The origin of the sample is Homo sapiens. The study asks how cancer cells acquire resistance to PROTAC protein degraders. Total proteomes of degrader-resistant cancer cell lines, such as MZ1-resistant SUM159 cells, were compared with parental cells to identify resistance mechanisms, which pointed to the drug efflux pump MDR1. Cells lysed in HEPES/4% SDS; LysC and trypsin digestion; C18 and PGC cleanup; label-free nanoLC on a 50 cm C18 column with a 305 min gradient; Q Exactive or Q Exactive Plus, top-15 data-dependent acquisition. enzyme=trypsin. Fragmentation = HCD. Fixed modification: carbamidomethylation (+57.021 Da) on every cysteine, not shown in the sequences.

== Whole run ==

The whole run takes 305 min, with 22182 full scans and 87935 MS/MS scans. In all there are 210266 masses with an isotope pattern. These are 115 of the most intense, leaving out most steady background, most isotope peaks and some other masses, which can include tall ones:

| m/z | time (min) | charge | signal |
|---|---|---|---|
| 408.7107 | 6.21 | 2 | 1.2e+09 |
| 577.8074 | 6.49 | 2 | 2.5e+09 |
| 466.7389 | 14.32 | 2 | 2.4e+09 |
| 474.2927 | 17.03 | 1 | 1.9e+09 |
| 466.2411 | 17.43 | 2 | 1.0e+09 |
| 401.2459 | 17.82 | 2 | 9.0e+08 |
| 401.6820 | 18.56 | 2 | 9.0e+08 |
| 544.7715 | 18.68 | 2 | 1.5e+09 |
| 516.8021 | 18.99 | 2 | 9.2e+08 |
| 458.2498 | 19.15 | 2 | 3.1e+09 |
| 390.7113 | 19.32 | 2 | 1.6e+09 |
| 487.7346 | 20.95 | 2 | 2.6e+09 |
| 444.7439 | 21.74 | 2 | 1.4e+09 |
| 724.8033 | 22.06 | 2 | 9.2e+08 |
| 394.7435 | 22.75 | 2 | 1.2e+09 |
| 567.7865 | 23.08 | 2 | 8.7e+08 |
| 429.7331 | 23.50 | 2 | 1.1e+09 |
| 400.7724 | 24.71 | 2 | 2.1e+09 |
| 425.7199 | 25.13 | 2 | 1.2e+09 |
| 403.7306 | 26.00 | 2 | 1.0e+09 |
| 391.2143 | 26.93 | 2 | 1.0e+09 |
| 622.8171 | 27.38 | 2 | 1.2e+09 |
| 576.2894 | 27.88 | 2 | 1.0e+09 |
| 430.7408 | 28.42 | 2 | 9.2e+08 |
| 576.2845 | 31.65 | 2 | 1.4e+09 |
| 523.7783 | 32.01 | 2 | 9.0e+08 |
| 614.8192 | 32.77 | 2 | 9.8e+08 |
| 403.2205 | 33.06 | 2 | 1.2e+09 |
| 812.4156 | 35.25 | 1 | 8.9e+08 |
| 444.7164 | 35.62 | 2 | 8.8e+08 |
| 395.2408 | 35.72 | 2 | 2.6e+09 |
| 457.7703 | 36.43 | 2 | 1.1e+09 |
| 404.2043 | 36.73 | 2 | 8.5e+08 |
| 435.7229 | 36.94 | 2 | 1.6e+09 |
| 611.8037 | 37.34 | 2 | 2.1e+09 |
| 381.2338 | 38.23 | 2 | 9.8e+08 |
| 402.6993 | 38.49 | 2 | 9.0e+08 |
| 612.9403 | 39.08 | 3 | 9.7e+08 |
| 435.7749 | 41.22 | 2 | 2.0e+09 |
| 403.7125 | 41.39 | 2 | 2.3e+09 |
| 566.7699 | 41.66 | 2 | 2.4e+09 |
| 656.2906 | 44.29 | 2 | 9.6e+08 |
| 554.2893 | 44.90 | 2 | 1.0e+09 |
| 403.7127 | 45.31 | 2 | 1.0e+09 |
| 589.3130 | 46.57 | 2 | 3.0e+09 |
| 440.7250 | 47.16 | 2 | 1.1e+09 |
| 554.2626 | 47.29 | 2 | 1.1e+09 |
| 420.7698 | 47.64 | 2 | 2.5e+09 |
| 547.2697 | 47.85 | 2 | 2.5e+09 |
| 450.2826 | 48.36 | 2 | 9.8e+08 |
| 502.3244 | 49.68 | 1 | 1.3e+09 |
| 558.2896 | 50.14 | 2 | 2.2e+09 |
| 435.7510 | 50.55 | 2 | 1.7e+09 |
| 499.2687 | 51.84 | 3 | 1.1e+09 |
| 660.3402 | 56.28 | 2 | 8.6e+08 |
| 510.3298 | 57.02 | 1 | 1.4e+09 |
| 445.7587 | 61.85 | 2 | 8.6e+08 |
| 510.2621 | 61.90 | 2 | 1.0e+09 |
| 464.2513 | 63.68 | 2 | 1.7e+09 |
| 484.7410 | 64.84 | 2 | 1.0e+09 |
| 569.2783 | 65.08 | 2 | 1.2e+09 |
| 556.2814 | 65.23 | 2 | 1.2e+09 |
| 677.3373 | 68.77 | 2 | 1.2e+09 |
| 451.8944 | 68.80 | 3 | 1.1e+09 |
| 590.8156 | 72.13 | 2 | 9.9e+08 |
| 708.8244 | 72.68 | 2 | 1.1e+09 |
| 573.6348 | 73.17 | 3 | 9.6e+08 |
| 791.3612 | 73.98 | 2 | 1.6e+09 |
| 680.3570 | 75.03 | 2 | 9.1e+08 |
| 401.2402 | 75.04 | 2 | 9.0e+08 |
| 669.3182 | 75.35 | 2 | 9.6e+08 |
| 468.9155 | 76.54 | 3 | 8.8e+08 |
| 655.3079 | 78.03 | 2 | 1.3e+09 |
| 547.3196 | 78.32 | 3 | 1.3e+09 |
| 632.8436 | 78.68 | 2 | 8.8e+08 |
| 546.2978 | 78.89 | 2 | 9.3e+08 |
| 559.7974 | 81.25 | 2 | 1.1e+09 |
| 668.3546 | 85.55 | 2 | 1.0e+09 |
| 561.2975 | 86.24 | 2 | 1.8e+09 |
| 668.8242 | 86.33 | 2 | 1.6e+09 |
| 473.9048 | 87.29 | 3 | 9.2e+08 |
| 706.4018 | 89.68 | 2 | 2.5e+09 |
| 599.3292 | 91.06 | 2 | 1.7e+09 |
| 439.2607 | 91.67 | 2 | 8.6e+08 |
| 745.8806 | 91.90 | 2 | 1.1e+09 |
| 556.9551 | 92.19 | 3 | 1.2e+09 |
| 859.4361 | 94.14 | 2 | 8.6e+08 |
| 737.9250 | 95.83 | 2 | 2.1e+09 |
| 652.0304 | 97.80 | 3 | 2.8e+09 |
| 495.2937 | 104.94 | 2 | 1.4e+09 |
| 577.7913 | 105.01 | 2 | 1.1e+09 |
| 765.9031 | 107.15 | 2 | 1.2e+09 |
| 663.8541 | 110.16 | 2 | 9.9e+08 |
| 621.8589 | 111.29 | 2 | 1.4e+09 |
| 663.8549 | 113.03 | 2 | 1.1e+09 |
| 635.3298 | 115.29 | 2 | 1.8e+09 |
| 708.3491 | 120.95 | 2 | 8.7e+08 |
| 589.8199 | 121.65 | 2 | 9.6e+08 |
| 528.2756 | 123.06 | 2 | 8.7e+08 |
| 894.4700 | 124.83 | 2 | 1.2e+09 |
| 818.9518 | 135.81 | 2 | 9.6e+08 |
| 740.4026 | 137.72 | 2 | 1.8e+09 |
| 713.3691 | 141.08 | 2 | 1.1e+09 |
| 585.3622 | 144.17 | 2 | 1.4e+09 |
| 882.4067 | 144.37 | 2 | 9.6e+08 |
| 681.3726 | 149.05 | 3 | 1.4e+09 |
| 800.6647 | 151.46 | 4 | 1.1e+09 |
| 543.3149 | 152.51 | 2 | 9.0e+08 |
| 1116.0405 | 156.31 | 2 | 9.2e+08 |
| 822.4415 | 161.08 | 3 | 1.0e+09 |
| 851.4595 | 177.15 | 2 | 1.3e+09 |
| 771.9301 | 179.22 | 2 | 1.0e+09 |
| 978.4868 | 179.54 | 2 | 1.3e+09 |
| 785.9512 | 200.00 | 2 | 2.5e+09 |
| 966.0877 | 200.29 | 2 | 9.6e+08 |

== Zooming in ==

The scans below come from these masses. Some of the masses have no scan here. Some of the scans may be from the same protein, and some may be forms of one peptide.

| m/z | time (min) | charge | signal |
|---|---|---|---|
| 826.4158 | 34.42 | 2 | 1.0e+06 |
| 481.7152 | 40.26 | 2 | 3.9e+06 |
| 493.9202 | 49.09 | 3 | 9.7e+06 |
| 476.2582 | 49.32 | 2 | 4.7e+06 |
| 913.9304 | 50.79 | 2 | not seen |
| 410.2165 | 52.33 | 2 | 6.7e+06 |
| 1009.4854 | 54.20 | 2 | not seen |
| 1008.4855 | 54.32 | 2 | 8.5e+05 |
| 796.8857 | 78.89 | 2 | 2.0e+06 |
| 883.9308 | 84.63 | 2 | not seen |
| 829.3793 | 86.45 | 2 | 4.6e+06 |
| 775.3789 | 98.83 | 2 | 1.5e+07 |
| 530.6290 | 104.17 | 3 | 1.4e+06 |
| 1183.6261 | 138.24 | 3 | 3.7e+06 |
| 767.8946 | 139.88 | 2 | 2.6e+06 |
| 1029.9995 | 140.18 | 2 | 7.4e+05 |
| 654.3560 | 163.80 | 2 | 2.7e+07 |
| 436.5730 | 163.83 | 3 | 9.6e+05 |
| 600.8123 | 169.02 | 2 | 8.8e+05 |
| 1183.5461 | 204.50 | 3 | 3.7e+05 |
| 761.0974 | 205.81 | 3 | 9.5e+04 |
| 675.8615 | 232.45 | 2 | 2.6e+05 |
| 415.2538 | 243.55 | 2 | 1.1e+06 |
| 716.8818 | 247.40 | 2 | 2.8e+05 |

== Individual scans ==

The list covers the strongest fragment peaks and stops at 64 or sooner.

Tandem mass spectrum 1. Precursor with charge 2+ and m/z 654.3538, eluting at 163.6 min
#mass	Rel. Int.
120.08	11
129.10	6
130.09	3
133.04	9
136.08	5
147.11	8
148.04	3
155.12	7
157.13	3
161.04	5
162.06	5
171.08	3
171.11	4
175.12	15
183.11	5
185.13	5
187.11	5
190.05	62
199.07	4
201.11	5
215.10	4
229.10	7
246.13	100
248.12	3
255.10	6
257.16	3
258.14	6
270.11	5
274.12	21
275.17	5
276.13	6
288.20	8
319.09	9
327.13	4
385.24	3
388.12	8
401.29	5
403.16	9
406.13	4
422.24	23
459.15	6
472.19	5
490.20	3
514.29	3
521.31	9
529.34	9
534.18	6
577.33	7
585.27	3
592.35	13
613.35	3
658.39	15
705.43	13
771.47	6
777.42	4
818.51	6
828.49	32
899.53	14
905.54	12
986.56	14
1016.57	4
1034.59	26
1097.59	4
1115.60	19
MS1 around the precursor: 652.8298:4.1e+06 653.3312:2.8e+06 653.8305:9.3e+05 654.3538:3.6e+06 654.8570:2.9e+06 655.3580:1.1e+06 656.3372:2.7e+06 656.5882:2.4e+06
Explained peaks:
* 246.13 = a2
* 1034.59 = y9
* 422.24 = y3
* 274.12 = b2
* 592.35 = y5
* 705.43 = y6
* 905.54 = y8
* 120.08 = Imm-F
* 133.04 = a1
* 521.31 = y4
* 403.16 = b3
* 147.11 = y1
* 276.13 = internal FQ
* 129.10 = y1-H2O
* 818.51 = y7
* 258.14 = y2-NH3
* 472.19 = b4-H2O
* 185.13 = internal IA
* 275.17 = y2
* 1016.57 = y9-H2O
* 171.11 = internal AV
* 130.09 = y1-NH3
* 257.16 = y2-H2O
* 490.20 = b4
* 385.24 = internal SLIA
* 157.13 = internal IA-CO
* 585.27 = b5-H2O
Candidate sequences:
#1 CIESLIAVFQK, 99%

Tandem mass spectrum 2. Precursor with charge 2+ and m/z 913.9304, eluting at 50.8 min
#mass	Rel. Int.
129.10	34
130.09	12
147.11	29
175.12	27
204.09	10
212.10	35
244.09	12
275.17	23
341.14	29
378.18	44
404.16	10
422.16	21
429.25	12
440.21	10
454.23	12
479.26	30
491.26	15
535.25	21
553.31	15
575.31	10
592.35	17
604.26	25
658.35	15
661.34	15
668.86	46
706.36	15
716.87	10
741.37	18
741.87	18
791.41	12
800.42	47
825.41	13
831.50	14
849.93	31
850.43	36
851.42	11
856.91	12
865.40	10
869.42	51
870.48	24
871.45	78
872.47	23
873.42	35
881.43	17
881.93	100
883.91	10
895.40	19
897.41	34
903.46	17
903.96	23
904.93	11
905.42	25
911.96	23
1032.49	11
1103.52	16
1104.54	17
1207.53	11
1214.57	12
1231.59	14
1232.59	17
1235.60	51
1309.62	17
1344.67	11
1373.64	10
Explained peaks:
* 881.93 = precursor-CH4SO^2+
* 212.10 = b2
* 341.14 = b3
* 175.12 = y1
* 905.42 = precursor-NH3^2+
* 1309.62 = y11-CH4SO
* 661.34 = y5
* 454.23 = b4
* 856.91 = y14^2+
* 904.93 = precursor-H2O^2+
* 1373.64 = y11
Candidate sequences:
#1 NPEISHM[Oxidation]LNNPELM[Oxidation]R, 90%

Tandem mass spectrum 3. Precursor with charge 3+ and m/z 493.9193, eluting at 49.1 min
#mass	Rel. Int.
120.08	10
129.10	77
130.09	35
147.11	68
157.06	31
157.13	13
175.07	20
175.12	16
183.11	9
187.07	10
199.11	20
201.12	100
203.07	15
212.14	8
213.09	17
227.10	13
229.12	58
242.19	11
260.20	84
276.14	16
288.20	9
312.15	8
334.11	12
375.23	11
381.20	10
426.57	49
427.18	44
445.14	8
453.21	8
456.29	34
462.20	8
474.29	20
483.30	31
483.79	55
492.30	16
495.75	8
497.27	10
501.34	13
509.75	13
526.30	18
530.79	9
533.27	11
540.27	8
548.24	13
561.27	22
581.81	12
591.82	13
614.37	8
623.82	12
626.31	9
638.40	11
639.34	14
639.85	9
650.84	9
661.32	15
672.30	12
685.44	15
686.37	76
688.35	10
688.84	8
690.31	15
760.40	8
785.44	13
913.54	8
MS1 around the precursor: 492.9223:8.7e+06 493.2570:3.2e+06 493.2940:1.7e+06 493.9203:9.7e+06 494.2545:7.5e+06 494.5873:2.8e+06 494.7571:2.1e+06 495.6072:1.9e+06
Explained peaks:
* 260.20 = y2
* 129.10 = y1-H2O
* 147.11 = y1
* 426.57 = y12^3+
* 130.09 = y1-NH3
* 175.07 = a2
* 526.30 = y10^2+
* 203.07 = b2
* 501.34 = y5
* 581.81 = y11-H2O^2+
* 242.19 = y2-H2O
* 638.40 = y6
* 688.35 = y13-NH3^2+
Candidate sequences:
#1 SDPEGENIHAGLLK, 90%

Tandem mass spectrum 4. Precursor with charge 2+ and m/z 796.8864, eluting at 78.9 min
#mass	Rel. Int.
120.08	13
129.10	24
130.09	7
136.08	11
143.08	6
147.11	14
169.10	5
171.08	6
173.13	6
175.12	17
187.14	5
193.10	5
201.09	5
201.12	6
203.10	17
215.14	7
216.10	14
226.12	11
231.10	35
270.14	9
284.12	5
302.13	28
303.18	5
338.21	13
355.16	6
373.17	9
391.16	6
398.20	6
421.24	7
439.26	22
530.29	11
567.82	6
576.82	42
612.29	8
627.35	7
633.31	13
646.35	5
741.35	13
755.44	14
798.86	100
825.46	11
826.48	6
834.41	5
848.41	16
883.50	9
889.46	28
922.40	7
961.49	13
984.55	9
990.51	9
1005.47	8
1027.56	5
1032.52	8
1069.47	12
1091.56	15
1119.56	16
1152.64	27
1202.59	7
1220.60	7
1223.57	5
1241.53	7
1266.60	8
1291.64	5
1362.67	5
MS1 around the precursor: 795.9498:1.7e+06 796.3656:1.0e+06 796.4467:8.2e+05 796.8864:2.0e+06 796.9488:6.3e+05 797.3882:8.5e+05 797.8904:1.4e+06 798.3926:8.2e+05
Explained peaks:
* 231.10 = b2
* 302.13 = b3
* 889.46 = y7
* 129.10 = y1-H2O
* 203.10 = a2
* 1091.56 = y9
* 147.11 = y1
* 825.46 = y7-CH4SO
* 373.17 = b4
* 990.51 = y8
* 1220.60 = y10
* 1202.59 = y10-H2O
* 130.09 = y1-NH3
* 355.16 = b4-H2O
* 1291.64 = y11
* 284.12 = b3-H2O
* 1362.67 = y12
Candidate sequences:
#1 TEAAETTPM[Oxidation]WQALK, 99%

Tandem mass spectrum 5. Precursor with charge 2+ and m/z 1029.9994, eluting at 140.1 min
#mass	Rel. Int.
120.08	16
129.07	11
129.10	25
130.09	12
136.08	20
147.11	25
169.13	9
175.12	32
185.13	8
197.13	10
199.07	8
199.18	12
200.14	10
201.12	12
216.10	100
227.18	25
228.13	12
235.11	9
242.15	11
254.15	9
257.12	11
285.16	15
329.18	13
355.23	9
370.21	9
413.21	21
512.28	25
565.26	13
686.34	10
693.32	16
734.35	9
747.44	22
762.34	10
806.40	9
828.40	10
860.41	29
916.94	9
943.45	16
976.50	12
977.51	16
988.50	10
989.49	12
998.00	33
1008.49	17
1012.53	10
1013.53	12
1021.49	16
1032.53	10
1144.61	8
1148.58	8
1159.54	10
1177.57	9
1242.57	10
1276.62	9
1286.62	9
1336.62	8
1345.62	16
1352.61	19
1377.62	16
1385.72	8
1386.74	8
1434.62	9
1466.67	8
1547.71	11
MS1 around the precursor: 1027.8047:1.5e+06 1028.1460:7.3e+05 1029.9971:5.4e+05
Explained peaks:
* 998.00 = precursor-CH4SO^2+
* 175.12 = y1
* 129.10 = a1
* 512.28 = b4
* 413.21 = b3
* 693.32 = y6
* 1021.49 = precursor-NH3^2+
* 943.45 = y8
* 285.16 = b2
* 329.18 = internal IQS
* 565.26 = y5
* 1547.71 = y13
* 1242.57 = y11-CH4SO
* 1159.54 = y10
* 1434.62 = y12
* 806.40 = y7
Candidate sequences:
#1 [Carbamyl]-LQQVLQM[Oxidation]ESHIQSTSDR, 85%

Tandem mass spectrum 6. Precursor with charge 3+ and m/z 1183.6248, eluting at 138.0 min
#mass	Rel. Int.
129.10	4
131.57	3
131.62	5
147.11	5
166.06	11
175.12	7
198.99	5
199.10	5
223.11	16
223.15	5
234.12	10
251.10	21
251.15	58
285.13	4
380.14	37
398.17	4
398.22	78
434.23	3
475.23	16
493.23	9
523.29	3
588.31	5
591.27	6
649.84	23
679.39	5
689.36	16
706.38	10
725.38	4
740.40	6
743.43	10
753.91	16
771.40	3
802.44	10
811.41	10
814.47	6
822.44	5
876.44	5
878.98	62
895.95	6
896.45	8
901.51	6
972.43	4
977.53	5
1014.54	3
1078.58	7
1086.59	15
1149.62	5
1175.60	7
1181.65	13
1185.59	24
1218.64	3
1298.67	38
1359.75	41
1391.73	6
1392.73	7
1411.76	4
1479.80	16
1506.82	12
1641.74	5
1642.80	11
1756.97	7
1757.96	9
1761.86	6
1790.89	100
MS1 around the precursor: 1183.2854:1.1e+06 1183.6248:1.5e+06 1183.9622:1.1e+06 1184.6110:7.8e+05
Explained peaks:
* 398.22 = b8^2+
* 1185.59 = y12-NH3
* 811.41 = y9-H2O
* 1175.60 = b11
* 175.12 = y1
* 1761.86 = y17
* 588.31 = b11^2+
* 1014.54 = b20^2+
Candidate sequences:
#1 AVPWAGGRPPWPVSGVLGSRVCGPLYSTSPAGPGR isolated at M+3, 40%

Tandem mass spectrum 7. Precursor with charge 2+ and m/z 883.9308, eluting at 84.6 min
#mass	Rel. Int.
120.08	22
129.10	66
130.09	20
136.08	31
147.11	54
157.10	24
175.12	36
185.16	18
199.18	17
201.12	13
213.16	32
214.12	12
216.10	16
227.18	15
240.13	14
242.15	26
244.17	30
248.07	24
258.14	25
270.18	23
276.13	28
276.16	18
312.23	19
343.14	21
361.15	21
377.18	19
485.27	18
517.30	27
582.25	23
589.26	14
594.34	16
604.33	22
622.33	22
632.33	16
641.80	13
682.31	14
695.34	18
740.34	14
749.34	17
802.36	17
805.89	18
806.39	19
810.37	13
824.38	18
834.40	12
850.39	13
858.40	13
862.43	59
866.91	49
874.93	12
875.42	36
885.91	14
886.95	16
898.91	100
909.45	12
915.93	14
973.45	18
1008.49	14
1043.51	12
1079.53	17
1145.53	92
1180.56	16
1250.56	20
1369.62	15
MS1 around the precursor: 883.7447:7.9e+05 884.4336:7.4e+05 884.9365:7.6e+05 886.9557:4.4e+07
Explained peaks:
* 1145.53 = y10
* 129.10 = a1
* 147.11 = y1
* 875.42 = precursor-NH3^2+
* 517.30 = y4
* 258.14 = y2-H2O
* 157.10 = b1
* 270.18 = b2
* 604.33 = b5-H2O
* 622.33 = b5
* 130.09 = y1-NH3
* 1250.56 = b11
* 806.39 = y14^2+ isotope
* 485.27 = b4
* 805.89 = y14^2+
* 749.34 = y13^2+
* 802.36 = b14-NH3^2+
* 632.33 = y5
* 594.34 = a5
* 1369.62 = y12
* 740.34 = y13-H2O^2+
* 641.80 = y11^2+
* 874.93 = precursor-H2O^2+
Candidate sequences:
#1 [Carbamyl]-LIQSHPESAEDLQEK, 90%

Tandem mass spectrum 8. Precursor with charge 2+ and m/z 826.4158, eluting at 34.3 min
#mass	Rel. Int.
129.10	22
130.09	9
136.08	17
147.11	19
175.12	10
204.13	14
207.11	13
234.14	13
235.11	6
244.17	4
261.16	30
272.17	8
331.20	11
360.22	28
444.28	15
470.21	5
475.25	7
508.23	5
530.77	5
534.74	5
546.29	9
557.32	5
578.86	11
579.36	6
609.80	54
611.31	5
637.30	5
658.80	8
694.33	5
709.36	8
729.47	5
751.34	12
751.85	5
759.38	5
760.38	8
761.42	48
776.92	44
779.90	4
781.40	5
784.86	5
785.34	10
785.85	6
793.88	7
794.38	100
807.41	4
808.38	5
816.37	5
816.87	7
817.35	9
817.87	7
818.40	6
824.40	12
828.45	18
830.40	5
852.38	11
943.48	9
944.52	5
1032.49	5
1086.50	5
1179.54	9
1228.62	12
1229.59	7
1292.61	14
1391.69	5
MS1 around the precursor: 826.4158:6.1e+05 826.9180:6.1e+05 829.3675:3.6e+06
Explained peaks:
* 261.16 = y3
* 360.22 = y4
* 129.10 = y1-H2O
* 147.11 = y1
* 136.08 = Imm-Y
* 1292.61 = b11
* 204.13 = y2
* 130.09 = y1-NH3
* 943.48 = b8
* 546.29 = y6
* 709.36 = y7
* 760.38 = y14-H2O^2+
* 475.25 = y5
* 1391.69 = b12
* 830.40 = b7
Candidate sequences:
#1 NRVQNM[Oxidation]ALYADVGGK, 99%

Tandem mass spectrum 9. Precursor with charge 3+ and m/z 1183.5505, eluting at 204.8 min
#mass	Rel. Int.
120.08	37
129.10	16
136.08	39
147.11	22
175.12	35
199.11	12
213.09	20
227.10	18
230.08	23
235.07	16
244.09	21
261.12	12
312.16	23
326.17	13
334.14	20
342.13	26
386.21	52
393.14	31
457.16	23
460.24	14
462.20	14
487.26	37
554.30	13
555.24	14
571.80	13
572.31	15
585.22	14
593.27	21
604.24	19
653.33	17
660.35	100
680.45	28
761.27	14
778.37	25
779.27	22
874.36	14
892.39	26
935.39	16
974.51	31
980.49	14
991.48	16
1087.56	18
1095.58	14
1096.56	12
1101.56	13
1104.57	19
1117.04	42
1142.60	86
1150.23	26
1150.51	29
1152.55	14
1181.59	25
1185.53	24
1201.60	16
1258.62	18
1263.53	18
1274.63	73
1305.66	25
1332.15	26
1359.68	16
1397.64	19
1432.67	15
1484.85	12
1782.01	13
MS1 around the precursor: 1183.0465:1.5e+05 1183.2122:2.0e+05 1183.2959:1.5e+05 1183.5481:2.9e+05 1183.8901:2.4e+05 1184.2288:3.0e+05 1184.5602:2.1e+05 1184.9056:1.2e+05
Explained peaks:
* 1142.60 = y10
* 386.21 = y3
* 136.08 = Imm-Y
* 120.08 = Imm-F
* 175.12 = y1
* 974.51 = y8
* 1305.66 = y11
* 604.24 = b6
* 653.33 = y11^2+
* 935.39 = b9
* 572.31 = y10^2+ isotope
* 571.80 = y10^2+
Candidate sequences:
#1 NADM[Oxidation]GVM[Oxidation]ALTYDPTTALQNGFYPAPYNITPNR, 90%

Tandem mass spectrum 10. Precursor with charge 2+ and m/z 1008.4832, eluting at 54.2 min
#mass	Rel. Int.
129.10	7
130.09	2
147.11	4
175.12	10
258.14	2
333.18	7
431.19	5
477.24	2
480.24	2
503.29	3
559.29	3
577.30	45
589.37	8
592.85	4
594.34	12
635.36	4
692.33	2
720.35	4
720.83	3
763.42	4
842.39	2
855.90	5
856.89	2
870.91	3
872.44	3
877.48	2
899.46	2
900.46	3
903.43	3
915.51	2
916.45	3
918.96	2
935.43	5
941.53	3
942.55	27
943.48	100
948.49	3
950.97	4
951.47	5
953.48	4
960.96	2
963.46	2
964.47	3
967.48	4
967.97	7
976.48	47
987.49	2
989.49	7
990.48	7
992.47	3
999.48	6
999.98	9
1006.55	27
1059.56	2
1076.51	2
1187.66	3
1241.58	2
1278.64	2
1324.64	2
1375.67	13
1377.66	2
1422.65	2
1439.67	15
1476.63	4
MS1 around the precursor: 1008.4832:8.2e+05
Explained peaks:
* 976.48 = precursor-CH4SO^2+
* 577.30 = y5
* 1439.67 = b12
* 1375.67 = b12-CH4SO
* 999.98 = precursor-NH3^2+
* 333.18 = y3
* 129.10 = y1-H2O
* 999.48 = precursor-H2O^2+
* 951.47 = y16^2+ isotope
* 935.43 = b16^2+
* 431.19 = internal PFGE
* 147.11 = y1
* 720.35 = b12^2+
* 950.97 = y16^2+
* 763.42 = b6
* 635.36 = b5
* 559.29 = y5-H2O
* 948.49 = b8
* 870.91 = b15^2+
* 918.96 = y16-CH4SO^2+
* 130.09 = y1-NH3
* 692.33 = y6
* 258.14 = y2-H2O
* 842.39 = b14^2+
* 480.24 = y4
* 1324.64 = b11
* 1422.65 = b12-NH3
Candidate sequences:
#1 DRLHLQGQTM[Oxidation]QDPFGEK, 98%

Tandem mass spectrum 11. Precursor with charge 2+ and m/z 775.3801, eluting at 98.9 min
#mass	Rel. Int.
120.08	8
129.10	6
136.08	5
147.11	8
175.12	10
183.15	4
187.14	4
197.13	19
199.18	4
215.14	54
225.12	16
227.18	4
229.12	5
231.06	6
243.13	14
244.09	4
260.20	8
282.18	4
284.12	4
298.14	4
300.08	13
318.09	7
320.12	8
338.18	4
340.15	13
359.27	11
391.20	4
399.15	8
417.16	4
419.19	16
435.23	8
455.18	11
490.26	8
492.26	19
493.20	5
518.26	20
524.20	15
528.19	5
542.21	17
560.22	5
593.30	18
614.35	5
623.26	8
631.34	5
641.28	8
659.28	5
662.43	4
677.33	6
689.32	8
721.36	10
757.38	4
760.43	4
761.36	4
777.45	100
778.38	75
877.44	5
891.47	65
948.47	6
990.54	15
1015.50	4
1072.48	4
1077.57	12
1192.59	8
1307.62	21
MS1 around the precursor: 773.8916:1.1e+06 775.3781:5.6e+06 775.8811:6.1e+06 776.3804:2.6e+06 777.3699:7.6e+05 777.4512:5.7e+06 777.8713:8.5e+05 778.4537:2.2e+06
Explained peaks:
* 778.38 = y7
* 891.47 = y8
* 215.14 = a2
* 1307.62 = y12
* 492.26 = y4
* 593.30 = y5
* 542.21 = b5-H2O
* 419.19 = internal TGPY
* 225.12 = b2-H2O
* 990.54 = y9
* 243.13 = b2
* 340.15 = b3-H2O
* 300.08 = internal DDS-H2O
* 1077.57 = y10
* 455.18 = b4-H2O
* 175.12 = y1
* 721.36 = y6
* 435.23 = y3
* 641.28 = b6-H2O
* 1192.59 = y11
* 318.09 = internal DDS
* 231.06 = internal DD
* 136.08 = Imm-Y
* 229.12 = internal ID
* 560.22 = b5
* 659.28 = b6
* 417.16 = internal DDSV
* 338.18 = y2
* 761.36 = y7-NH3
Candidate sequences:
#1 EIDDSVLGQTGPYR, 99%

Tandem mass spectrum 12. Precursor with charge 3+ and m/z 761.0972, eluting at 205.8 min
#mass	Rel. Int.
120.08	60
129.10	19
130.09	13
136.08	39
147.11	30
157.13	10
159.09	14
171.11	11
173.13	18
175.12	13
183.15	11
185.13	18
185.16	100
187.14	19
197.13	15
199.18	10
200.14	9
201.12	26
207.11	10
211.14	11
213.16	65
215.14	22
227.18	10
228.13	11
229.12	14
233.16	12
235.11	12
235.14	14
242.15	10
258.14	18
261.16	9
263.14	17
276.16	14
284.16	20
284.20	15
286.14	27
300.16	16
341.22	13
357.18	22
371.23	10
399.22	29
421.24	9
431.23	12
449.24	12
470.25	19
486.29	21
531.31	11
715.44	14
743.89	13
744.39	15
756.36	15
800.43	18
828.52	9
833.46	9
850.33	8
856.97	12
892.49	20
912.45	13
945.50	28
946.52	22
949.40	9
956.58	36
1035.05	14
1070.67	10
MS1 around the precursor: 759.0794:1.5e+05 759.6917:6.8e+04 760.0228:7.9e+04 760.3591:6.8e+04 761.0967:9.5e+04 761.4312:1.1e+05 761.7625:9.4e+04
Explained peaks:
* 185.16 = a2
* 213.16 = b2
* 120.08 = Imm-F
* 147.11 = y1
* 399.22 = b4
* 945.50 = y8
* 286.14 = internal ADV
* 357.18 = internal ADVA
* 486.29 = y4
* 892.49 = y16^2+
* 129.10 = y1-H2O
* 185.13 = internal LA
* 258.14 = y2-H2O
* 800.43 = y14^2+
* 300.16 = internal LAD
* 284.20 = b3
* 744.39 = y13^2+ isotope
* 276.16 = y2
* 1035.05 = y19^2+
* 130.09 = y1-NH3
* 743.89 = y13^2+
* 235.11 = internal FS
* 233.16 = internal IF-CO
* 856.97 = y15^2+
* 183.15 = internal PI-CO
* 171.11 = internal VA
* 211.14 = internal PI
* 199.18 = internal II-CO
* 227.18 = internal II
* 207.11 = internal FS-CO
* 371.23 = y3-H2O
* 157.13 = internal LA-CO
* 261.16 = internal IF
Candidate sequences:
#1 VLADVAIIFSGLHPTNFPIEK, 90%

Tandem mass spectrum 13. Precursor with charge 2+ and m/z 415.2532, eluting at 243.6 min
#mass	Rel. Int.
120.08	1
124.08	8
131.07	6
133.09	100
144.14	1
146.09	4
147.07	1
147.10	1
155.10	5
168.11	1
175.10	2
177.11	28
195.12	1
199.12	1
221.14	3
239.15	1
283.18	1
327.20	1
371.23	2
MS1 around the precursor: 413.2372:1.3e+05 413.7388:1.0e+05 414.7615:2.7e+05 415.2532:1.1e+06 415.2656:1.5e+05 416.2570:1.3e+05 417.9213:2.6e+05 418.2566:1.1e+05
Explained peaks: no assignments
Candidate sequences: unidentified

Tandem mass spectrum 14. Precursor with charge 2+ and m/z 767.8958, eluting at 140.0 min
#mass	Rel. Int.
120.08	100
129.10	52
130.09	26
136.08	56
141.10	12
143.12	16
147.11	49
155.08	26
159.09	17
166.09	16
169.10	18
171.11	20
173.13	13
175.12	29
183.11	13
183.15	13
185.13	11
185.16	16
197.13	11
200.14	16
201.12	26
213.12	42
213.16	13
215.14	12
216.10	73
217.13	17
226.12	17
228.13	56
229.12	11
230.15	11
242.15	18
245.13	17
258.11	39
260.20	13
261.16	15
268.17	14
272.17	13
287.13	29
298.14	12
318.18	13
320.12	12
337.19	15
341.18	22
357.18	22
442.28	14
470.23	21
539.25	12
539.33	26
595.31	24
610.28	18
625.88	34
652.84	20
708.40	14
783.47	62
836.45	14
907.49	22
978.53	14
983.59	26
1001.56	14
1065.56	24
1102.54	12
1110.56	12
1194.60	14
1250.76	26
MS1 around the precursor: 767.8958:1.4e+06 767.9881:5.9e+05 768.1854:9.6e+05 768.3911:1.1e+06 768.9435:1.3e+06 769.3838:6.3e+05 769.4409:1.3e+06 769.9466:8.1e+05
Explained peaks:
* 129.10 = y1-H2O
* 147.11 = y1
* 213.12 = b2
* 130.09 = y1-NH3
* 1065.56 = y10
* 595.31 = y5
* 357.18 = internal VQE
* 907.49 = y8
* 341.18 = b3
* 470.23 = b4
* 652.84 = y12-H2O^2+
* 610.28 = b6-H2O
* 1194.60 = y11
* 836.45 = y7
* 708.40 = y6
* 1001.56 = y10-CH4SO
* 978.53 = y9
* 260.20 = y2
* 539.25 = b5-H2O
* 185.13 = a2
Candidate sequences:
#1 [Acetyl]-AVQESAAQLSM[Oxidation]TLK, 99%

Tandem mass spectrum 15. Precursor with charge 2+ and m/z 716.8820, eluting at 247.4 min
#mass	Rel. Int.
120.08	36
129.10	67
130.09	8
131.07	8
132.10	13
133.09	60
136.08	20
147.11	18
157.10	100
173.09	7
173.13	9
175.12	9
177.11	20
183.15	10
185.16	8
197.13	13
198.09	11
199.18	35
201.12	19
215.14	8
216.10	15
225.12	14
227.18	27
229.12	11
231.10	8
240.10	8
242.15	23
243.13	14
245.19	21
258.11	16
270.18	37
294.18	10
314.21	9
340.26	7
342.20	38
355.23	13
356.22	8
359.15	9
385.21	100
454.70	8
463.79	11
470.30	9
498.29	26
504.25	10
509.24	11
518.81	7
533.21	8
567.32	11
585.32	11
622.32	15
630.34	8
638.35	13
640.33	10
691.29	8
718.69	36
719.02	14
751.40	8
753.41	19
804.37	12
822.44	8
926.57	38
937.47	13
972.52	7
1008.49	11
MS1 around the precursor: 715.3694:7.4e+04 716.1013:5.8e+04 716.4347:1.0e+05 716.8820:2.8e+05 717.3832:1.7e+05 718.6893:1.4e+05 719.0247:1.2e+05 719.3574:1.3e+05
Explained peaks:
* 157.10 = b1
* 385.21 = b3
* 129.10 = a1
* 342.20 = internal LDI
* 270.18 = b2
* 227.18 = y2-H2O
* 498.29 = b4
* 245.19 = y2
* 638.35 = b6-H2O
* 355.23 = y3-H2O
* 132.10 = y1
* 567.32 = b5-H2O
* 585.32 = b5
* 359.15 = internal TEQ
* 470.30 = a4
* 356.22 = y3-NH3
Candidate sequences:
#1 [Carbamyl]-LLDISASSTEQIL, 90%

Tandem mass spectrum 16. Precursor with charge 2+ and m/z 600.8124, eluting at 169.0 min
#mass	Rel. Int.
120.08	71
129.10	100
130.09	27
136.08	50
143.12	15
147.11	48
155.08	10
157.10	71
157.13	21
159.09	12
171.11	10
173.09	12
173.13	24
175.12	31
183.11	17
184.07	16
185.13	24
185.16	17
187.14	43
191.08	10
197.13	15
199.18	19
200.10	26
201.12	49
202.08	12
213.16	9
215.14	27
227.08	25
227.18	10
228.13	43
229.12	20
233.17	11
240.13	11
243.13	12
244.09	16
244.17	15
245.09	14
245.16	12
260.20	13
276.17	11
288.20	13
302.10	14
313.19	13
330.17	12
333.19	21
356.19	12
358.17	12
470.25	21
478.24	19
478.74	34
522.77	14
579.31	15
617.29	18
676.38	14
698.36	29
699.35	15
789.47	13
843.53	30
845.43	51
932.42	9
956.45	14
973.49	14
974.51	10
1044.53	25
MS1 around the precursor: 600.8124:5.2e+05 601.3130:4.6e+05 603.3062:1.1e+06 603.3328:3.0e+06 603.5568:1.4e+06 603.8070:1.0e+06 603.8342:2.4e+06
Explained peaks:
* 129.10 = a1
* 157.10 = b1
* 120.08 = Imm-F
* 845.43 = y6
* 201.12 = internal VE-CO
* 147.11 = y1
* 228.13 = b2
* 478.74 = y7-NH3^2+
* 698.36 = y5
* 130.09 = y1-NH3
* 200.10 = internal AQ
* 1044.53 = y8
* 470.25 = y3
* 333.19 = y2
* 229.12 = internal VE
* 478.24 = y7-H2O^2+
* 522.77 = y8^2+
* 973.49 = y7
* 356.19 = b3
* 159.09 = Imm-W
Candidate sequences:
#1 [Carbamyl]-LAQFVEHWK, 85%

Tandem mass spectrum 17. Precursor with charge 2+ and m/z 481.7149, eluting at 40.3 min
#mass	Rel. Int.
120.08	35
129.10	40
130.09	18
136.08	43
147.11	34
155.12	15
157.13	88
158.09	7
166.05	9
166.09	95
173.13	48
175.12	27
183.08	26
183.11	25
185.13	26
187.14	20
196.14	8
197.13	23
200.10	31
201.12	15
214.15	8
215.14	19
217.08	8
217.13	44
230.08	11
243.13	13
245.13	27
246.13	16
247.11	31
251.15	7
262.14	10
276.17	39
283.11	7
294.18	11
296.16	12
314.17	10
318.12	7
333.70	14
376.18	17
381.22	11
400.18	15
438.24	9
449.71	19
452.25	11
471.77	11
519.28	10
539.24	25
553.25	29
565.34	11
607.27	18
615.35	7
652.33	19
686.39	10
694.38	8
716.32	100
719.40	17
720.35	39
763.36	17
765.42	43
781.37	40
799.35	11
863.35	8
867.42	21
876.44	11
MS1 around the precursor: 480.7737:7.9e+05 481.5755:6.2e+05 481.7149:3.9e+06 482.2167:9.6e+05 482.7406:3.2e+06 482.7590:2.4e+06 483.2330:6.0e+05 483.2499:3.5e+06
Explained peaks:
* 716.32 = y5
* 136.08 = Imm-Y
* 120.08 = Imm-F
* 247.11 = b2
* 553.25 = y4
* 175.12 = y1
* 183.11 = b2-CH4SO
* 449.71 = precursor-CH4SO^2+
* 799.35 = y6-CH4SO
* 863.35 = y6
* 158.09 = y1-NH3
* 318.12 = y2-NH3
Candidate sequences:
#1 VM[Oxidation]YAFCR, 99%

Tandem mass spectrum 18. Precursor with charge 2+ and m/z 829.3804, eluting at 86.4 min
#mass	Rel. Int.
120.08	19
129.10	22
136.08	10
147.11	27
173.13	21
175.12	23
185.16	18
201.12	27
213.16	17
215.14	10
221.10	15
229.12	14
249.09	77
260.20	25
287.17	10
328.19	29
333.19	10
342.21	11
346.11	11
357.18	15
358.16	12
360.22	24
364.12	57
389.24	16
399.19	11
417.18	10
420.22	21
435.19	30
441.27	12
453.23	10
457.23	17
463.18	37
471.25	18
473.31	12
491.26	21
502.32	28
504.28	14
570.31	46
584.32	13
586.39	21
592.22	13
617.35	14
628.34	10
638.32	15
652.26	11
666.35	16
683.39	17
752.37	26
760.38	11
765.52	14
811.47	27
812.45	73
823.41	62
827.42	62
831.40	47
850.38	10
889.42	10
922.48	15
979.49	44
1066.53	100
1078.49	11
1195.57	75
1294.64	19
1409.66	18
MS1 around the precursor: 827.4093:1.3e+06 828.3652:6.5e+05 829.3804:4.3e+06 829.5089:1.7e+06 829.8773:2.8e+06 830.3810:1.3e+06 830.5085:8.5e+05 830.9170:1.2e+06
Explained peaks:
* 1066.53 = y11
* 249.09 = b2
* 1195.57 = y12
* 823.41 = y8
* 364.12 = b3
* 979.49 = y10
* 463.18 = b4
* 435.19 = a4
* 201.12 = internal VE-CO
* 752.37 = y7
* 175.12 = y1
* 420.22 = y4
* 491.26 = y5
* 1294.64 = y13
* 120.08 = Imm-F
* 1409.66 = y14
* 922.48 = y9
* 638.32 = y6
* 221.10 = a2
* 229.12 = internal VE
* 592.22 = b5
* 346.11 = b3-H2O
* 399.19 = b4-CH4SO
* 333.19 = y3
Candidate sequences:
#1 M[Oxidation]TDVESGVANFASSAR, 99%

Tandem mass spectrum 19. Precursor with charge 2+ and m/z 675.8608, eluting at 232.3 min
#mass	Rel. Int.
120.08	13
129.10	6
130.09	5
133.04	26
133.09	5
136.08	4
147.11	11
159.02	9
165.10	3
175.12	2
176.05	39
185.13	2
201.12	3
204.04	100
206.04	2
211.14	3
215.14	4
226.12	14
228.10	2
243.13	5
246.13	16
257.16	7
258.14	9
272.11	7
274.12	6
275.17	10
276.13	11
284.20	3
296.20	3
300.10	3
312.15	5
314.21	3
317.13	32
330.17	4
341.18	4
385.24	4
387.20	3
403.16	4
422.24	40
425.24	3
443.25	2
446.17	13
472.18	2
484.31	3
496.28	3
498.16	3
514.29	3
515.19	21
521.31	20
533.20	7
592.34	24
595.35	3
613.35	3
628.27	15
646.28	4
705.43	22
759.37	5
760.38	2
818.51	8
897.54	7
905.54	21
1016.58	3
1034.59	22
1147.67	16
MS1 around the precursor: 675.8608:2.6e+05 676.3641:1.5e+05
Against scan 1, the neutral mass is about 43.01 Da heavier. Shared peaks include scan 1's y2, y3, y4, y5, y6, y7, y8 and y9. Moved by the same mass: scan 1's b2 to 317.13, b3 to 446.17, b4 to 533.20.
Explained peaks:
* 204.04 = b1
* 422.24 = y3
* 176.05 = a1
* 317.13 = b2
* 133.04 = Imm-C(cam)
* 592.34 = y5
* 1034.59 = y9
* 705.43 = y6
* 905.54 = y8
* 515.19 = b4-H2O
* 521.31 = y4
* 1147.67 = y10
* 628.27 = b5-H2O
* 446.17 = b3
* 120.08 = Imm-F
* 276.13 = internal FQ
* 147.11 = y1
* 275.17 = y2
* 258.14 = y2-NH3
* 818.51 = y7
* 533.20 = b4
* 257.16 = y2-H2O
* 129.10 = y1-H2O
* 243.13 = internal IE
* 130.09 = y1-NH3
* 759.37 = b6
* 312.15 = internal IES-H2O
* 330.17 = internal IES
* 215.14 = internal IE-CO
* 385.24 = internal SLIA
* 646.28 = b5
* 201.12 = internal SL
* 1016.58 = y9-H2O
* 284.20 = internal IAV
* 296.20 = internal SLI-H2O
* 314.21 = internal SLI
* 185.13 = internal IA
* 443.25 = internal IESL
Candidate sequences:
#1 [Carbamyl]-CIESLIAVFQK, 90%

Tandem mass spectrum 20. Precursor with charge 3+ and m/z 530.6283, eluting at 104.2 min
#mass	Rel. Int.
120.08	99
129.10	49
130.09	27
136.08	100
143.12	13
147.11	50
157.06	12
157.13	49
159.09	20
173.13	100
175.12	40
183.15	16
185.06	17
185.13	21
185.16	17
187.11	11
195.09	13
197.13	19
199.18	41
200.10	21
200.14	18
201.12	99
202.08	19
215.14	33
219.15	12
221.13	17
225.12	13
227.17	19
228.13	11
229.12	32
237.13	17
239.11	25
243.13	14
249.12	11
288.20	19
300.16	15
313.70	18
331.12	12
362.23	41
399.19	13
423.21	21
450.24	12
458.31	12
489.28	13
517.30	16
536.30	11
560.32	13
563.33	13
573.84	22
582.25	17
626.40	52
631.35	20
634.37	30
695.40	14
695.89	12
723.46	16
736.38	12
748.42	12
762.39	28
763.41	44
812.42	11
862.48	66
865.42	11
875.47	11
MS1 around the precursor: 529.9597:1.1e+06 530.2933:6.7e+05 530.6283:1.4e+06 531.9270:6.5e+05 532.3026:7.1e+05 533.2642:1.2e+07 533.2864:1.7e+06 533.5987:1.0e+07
Explained peaks:
* 147.11 = y1
* 129.10 = y1-H2O
* 130.09 = y1-NH3
* 573.84 = y10^2+
* 202.08 = b2
* 185.06 = b2-NH3
* 517.30 = y9^2+
* 450.24 = y3
* 331.12 = b3
* 748.42 = y6
Candidate sequences:
#1 SNEILTAIIQGM[Oxidation]RK, 90%

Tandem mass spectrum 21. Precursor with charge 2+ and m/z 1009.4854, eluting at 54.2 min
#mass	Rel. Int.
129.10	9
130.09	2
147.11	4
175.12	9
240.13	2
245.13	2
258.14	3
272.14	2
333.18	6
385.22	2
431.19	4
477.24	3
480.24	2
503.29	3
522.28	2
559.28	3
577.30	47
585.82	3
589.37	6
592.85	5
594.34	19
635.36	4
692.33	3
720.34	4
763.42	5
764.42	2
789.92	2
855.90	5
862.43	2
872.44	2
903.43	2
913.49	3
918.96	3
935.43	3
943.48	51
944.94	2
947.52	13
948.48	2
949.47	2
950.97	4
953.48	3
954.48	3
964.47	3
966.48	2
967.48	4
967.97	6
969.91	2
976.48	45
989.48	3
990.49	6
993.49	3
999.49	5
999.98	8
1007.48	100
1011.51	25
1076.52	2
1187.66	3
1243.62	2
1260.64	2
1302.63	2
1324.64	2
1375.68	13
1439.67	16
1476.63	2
Explained peaks:
* 577.30 = y5
* 976.48 = precursor-CH4SO^2+
* 1439.67 = b12
* 1375.68 = b12-CH4SO
* 129.10 = y1-H2O
* 999.98 = precursor-NH3^2+
* 333.18 = y3
* 763.42 = b6
* 147.11 = y1
* 950.97 = y16^2+
* 431.19 = internal PFGE
* 720.34 = b12^2+
* 635.36 = b5
* 935.43 = b16^2+
* 692.33 = y6
* 559.28 = y5-H2O
* 258.14 = y2-H2O
* 480.24 = y4
* 130.09 = y1-NH3
* 272.14 = b2
* 1260.64 = b11-CH4SO
* 1324.64 = b11
* 385.22 = b3
* 522.28 = b4
Candidate sequences:
#1 DRLHLQGQTM[Oxidation]QDPFGEK isolated at M+2, 99%

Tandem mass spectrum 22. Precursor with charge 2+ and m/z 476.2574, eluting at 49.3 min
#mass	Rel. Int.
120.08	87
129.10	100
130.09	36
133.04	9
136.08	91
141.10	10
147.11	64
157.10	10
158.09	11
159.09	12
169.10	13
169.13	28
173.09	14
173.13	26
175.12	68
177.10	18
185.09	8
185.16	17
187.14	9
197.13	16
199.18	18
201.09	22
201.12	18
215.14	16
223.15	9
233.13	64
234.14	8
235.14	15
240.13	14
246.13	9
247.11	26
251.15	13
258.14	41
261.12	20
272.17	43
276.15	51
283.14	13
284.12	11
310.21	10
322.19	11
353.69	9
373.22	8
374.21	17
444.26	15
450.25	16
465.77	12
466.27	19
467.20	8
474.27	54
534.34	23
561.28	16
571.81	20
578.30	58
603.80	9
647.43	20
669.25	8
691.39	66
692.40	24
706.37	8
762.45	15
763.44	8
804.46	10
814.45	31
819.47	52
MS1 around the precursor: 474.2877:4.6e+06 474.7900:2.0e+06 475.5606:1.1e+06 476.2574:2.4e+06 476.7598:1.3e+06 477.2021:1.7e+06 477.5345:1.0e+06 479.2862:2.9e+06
Explained peaks:
* 120.08 = Imm-F
* 175.12 = y1
* 691.39 = y5
* 233.13 = a2
* 578.30 = y4
* 261.12 = b2
* 374.21 = b3
* 450.25 = y3
* 197.13 = b2-CH4SO
* 561.28 = y4-NH3
* 444.26 = precursor-CH4SO^2+
* 158.09 = y1-NH3
* 322.19 = y2
* 310.21 = b3-CH4SO
Candidate sequences:
#1 M[Oxidation]LIQQFR, 99%

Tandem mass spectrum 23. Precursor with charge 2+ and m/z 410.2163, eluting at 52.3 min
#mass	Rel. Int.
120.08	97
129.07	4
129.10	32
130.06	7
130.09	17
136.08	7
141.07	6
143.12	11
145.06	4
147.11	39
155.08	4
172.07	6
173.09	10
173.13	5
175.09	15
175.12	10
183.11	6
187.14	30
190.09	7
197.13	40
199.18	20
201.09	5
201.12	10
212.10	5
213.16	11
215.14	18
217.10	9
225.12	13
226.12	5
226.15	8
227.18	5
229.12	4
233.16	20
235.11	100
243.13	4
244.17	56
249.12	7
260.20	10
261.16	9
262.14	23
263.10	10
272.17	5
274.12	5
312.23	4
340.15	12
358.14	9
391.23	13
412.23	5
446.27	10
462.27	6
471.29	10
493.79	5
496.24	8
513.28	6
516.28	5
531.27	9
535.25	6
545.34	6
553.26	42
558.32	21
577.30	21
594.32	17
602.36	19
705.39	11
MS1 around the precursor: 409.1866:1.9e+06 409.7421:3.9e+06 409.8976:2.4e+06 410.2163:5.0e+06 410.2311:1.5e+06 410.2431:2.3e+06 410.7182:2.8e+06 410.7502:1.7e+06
Explained peaks:
* 120.08 = Imm-F
* 244.17 = y2
* 147.11 = y1
* 129.10 = y1-H2O
* 577.30 = y5
* 215.14 = a2
* 130.09 = y1-NH3
* 391.23 = y3
* 225.12 = b2-H2O
* 340.15 = b3-H2O
* 226.15 = y2-H2O
* 462.27 = y4
* 243.13 = b2
Candidate sequences:
#1 ELDAFPK, 99%

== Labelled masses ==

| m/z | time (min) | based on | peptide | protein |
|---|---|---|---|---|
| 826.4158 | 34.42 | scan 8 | NRVQNM[Oxidation]ALYADVGGK | SSR4 |
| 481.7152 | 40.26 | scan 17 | VM[Oxidation]YAFCR | DBNL |
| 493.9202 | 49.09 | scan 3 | SDPEGENIHAGLLK | PDXDC1 |
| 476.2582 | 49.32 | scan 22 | M[Oxidation]LIQQFR | MAEA |
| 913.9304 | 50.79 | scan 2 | NPEISHM[Oxidation]LNNPELM[Oxidation]R | UBQLN4 |
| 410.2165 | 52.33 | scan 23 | ELDAFPK | ERGIC2 |
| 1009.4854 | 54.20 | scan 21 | DRLHLQGQTM[Oxidation]QDPFGEK isolated at M+2 | UBE2Z |
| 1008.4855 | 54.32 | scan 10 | DRLHLQGQTM[Oxidation]QDPFGEK | UBE2Z |
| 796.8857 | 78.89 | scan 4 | TEAAETTPM[Oxidation]WQALK | SLC35B2 |
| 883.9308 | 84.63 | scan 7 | [Carbamyl]-LIQSHPESAEDLQEK | SPTAN1 |
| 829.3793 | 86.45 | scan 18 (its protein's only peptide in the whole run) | M[Oxidation]TDVESGVANFASSAR | PKIB (rests on one peptide) |
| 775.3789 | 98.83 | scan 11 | EIDDSVLGQTGPYR | TIMM44 |
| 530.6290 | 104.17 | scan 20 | SNEILTAIIQGM[Oxidation]RK | KPNB1 |
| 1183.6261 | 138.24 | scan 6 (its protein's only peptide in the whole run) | AVPWAGGRPPWPVSGVLGSRVCGPLYSTSPAGPGR isolated at M+3 (only a guess) | AURKAIP1, if the peptide is right (rests on one peptide) |
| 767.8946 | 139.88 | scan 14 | [Acetyl]-AVQESAAQLSM[Oxidation]TLK | MAEA |
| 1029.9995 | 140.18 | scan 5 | [Carbamyl]-LQQVLQM[Oxidation]ESHIQSTSDR | KPNB1 |
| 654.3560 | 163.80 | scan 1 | CIESLIAVFQK | S100A11 |
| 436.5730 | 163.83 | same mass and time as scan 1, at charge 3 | CIESLIAVFQK | S100A11 |
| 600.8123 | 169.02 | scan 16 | [Carbamyl]-LAQFVEHWK | SPTAN1 |
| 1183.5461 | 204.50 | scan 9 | NADM[Oxidation]GVM[Oxidation]ALTYDPTTALQNGFYPAPYNITPNR | RBMS2 |
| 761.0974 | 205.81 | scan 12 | VLADVAIIFSGLHPTNFPIEK | CTDP1 |
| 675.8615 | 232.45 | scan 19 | [Carbamyl]-CIESLIAVFQK | S100A11 |
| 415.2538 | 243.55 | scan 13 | unknown | - |
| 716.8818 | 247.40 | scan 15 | [Carbamyl]-LLDISASSTEQIL | TIMM44 |

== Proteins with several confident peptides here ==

- Scans 5 and 20: 2 peptides of Importin subunit beta-1 (KPNB1, Q14974). These scans cover residues 170-183 and 558-574 of its 876 residues.
- Scans 7 and 16: 2 peptides of Spectrin alpha chain, non-erythrocytic 1 (SPTAN1, Q13813). These scans cover residues 1299-1313 and 1845-1853 of its 2472 residues.
- Scans 11 and 15: 2 peptides of Mitochondrial import inner membrane translocase subunit TIM44 (TIMM44, O43615). These scans cover residues 189-202 and 440-452 of its 452 residues.
- Scans 14 and 22: 2 peptides of E3 ubiquitin-protein transferase MAEA (MAEA, Q7L5Y9). These scans cover residues 2-15 and 265-271 of its 396 residues.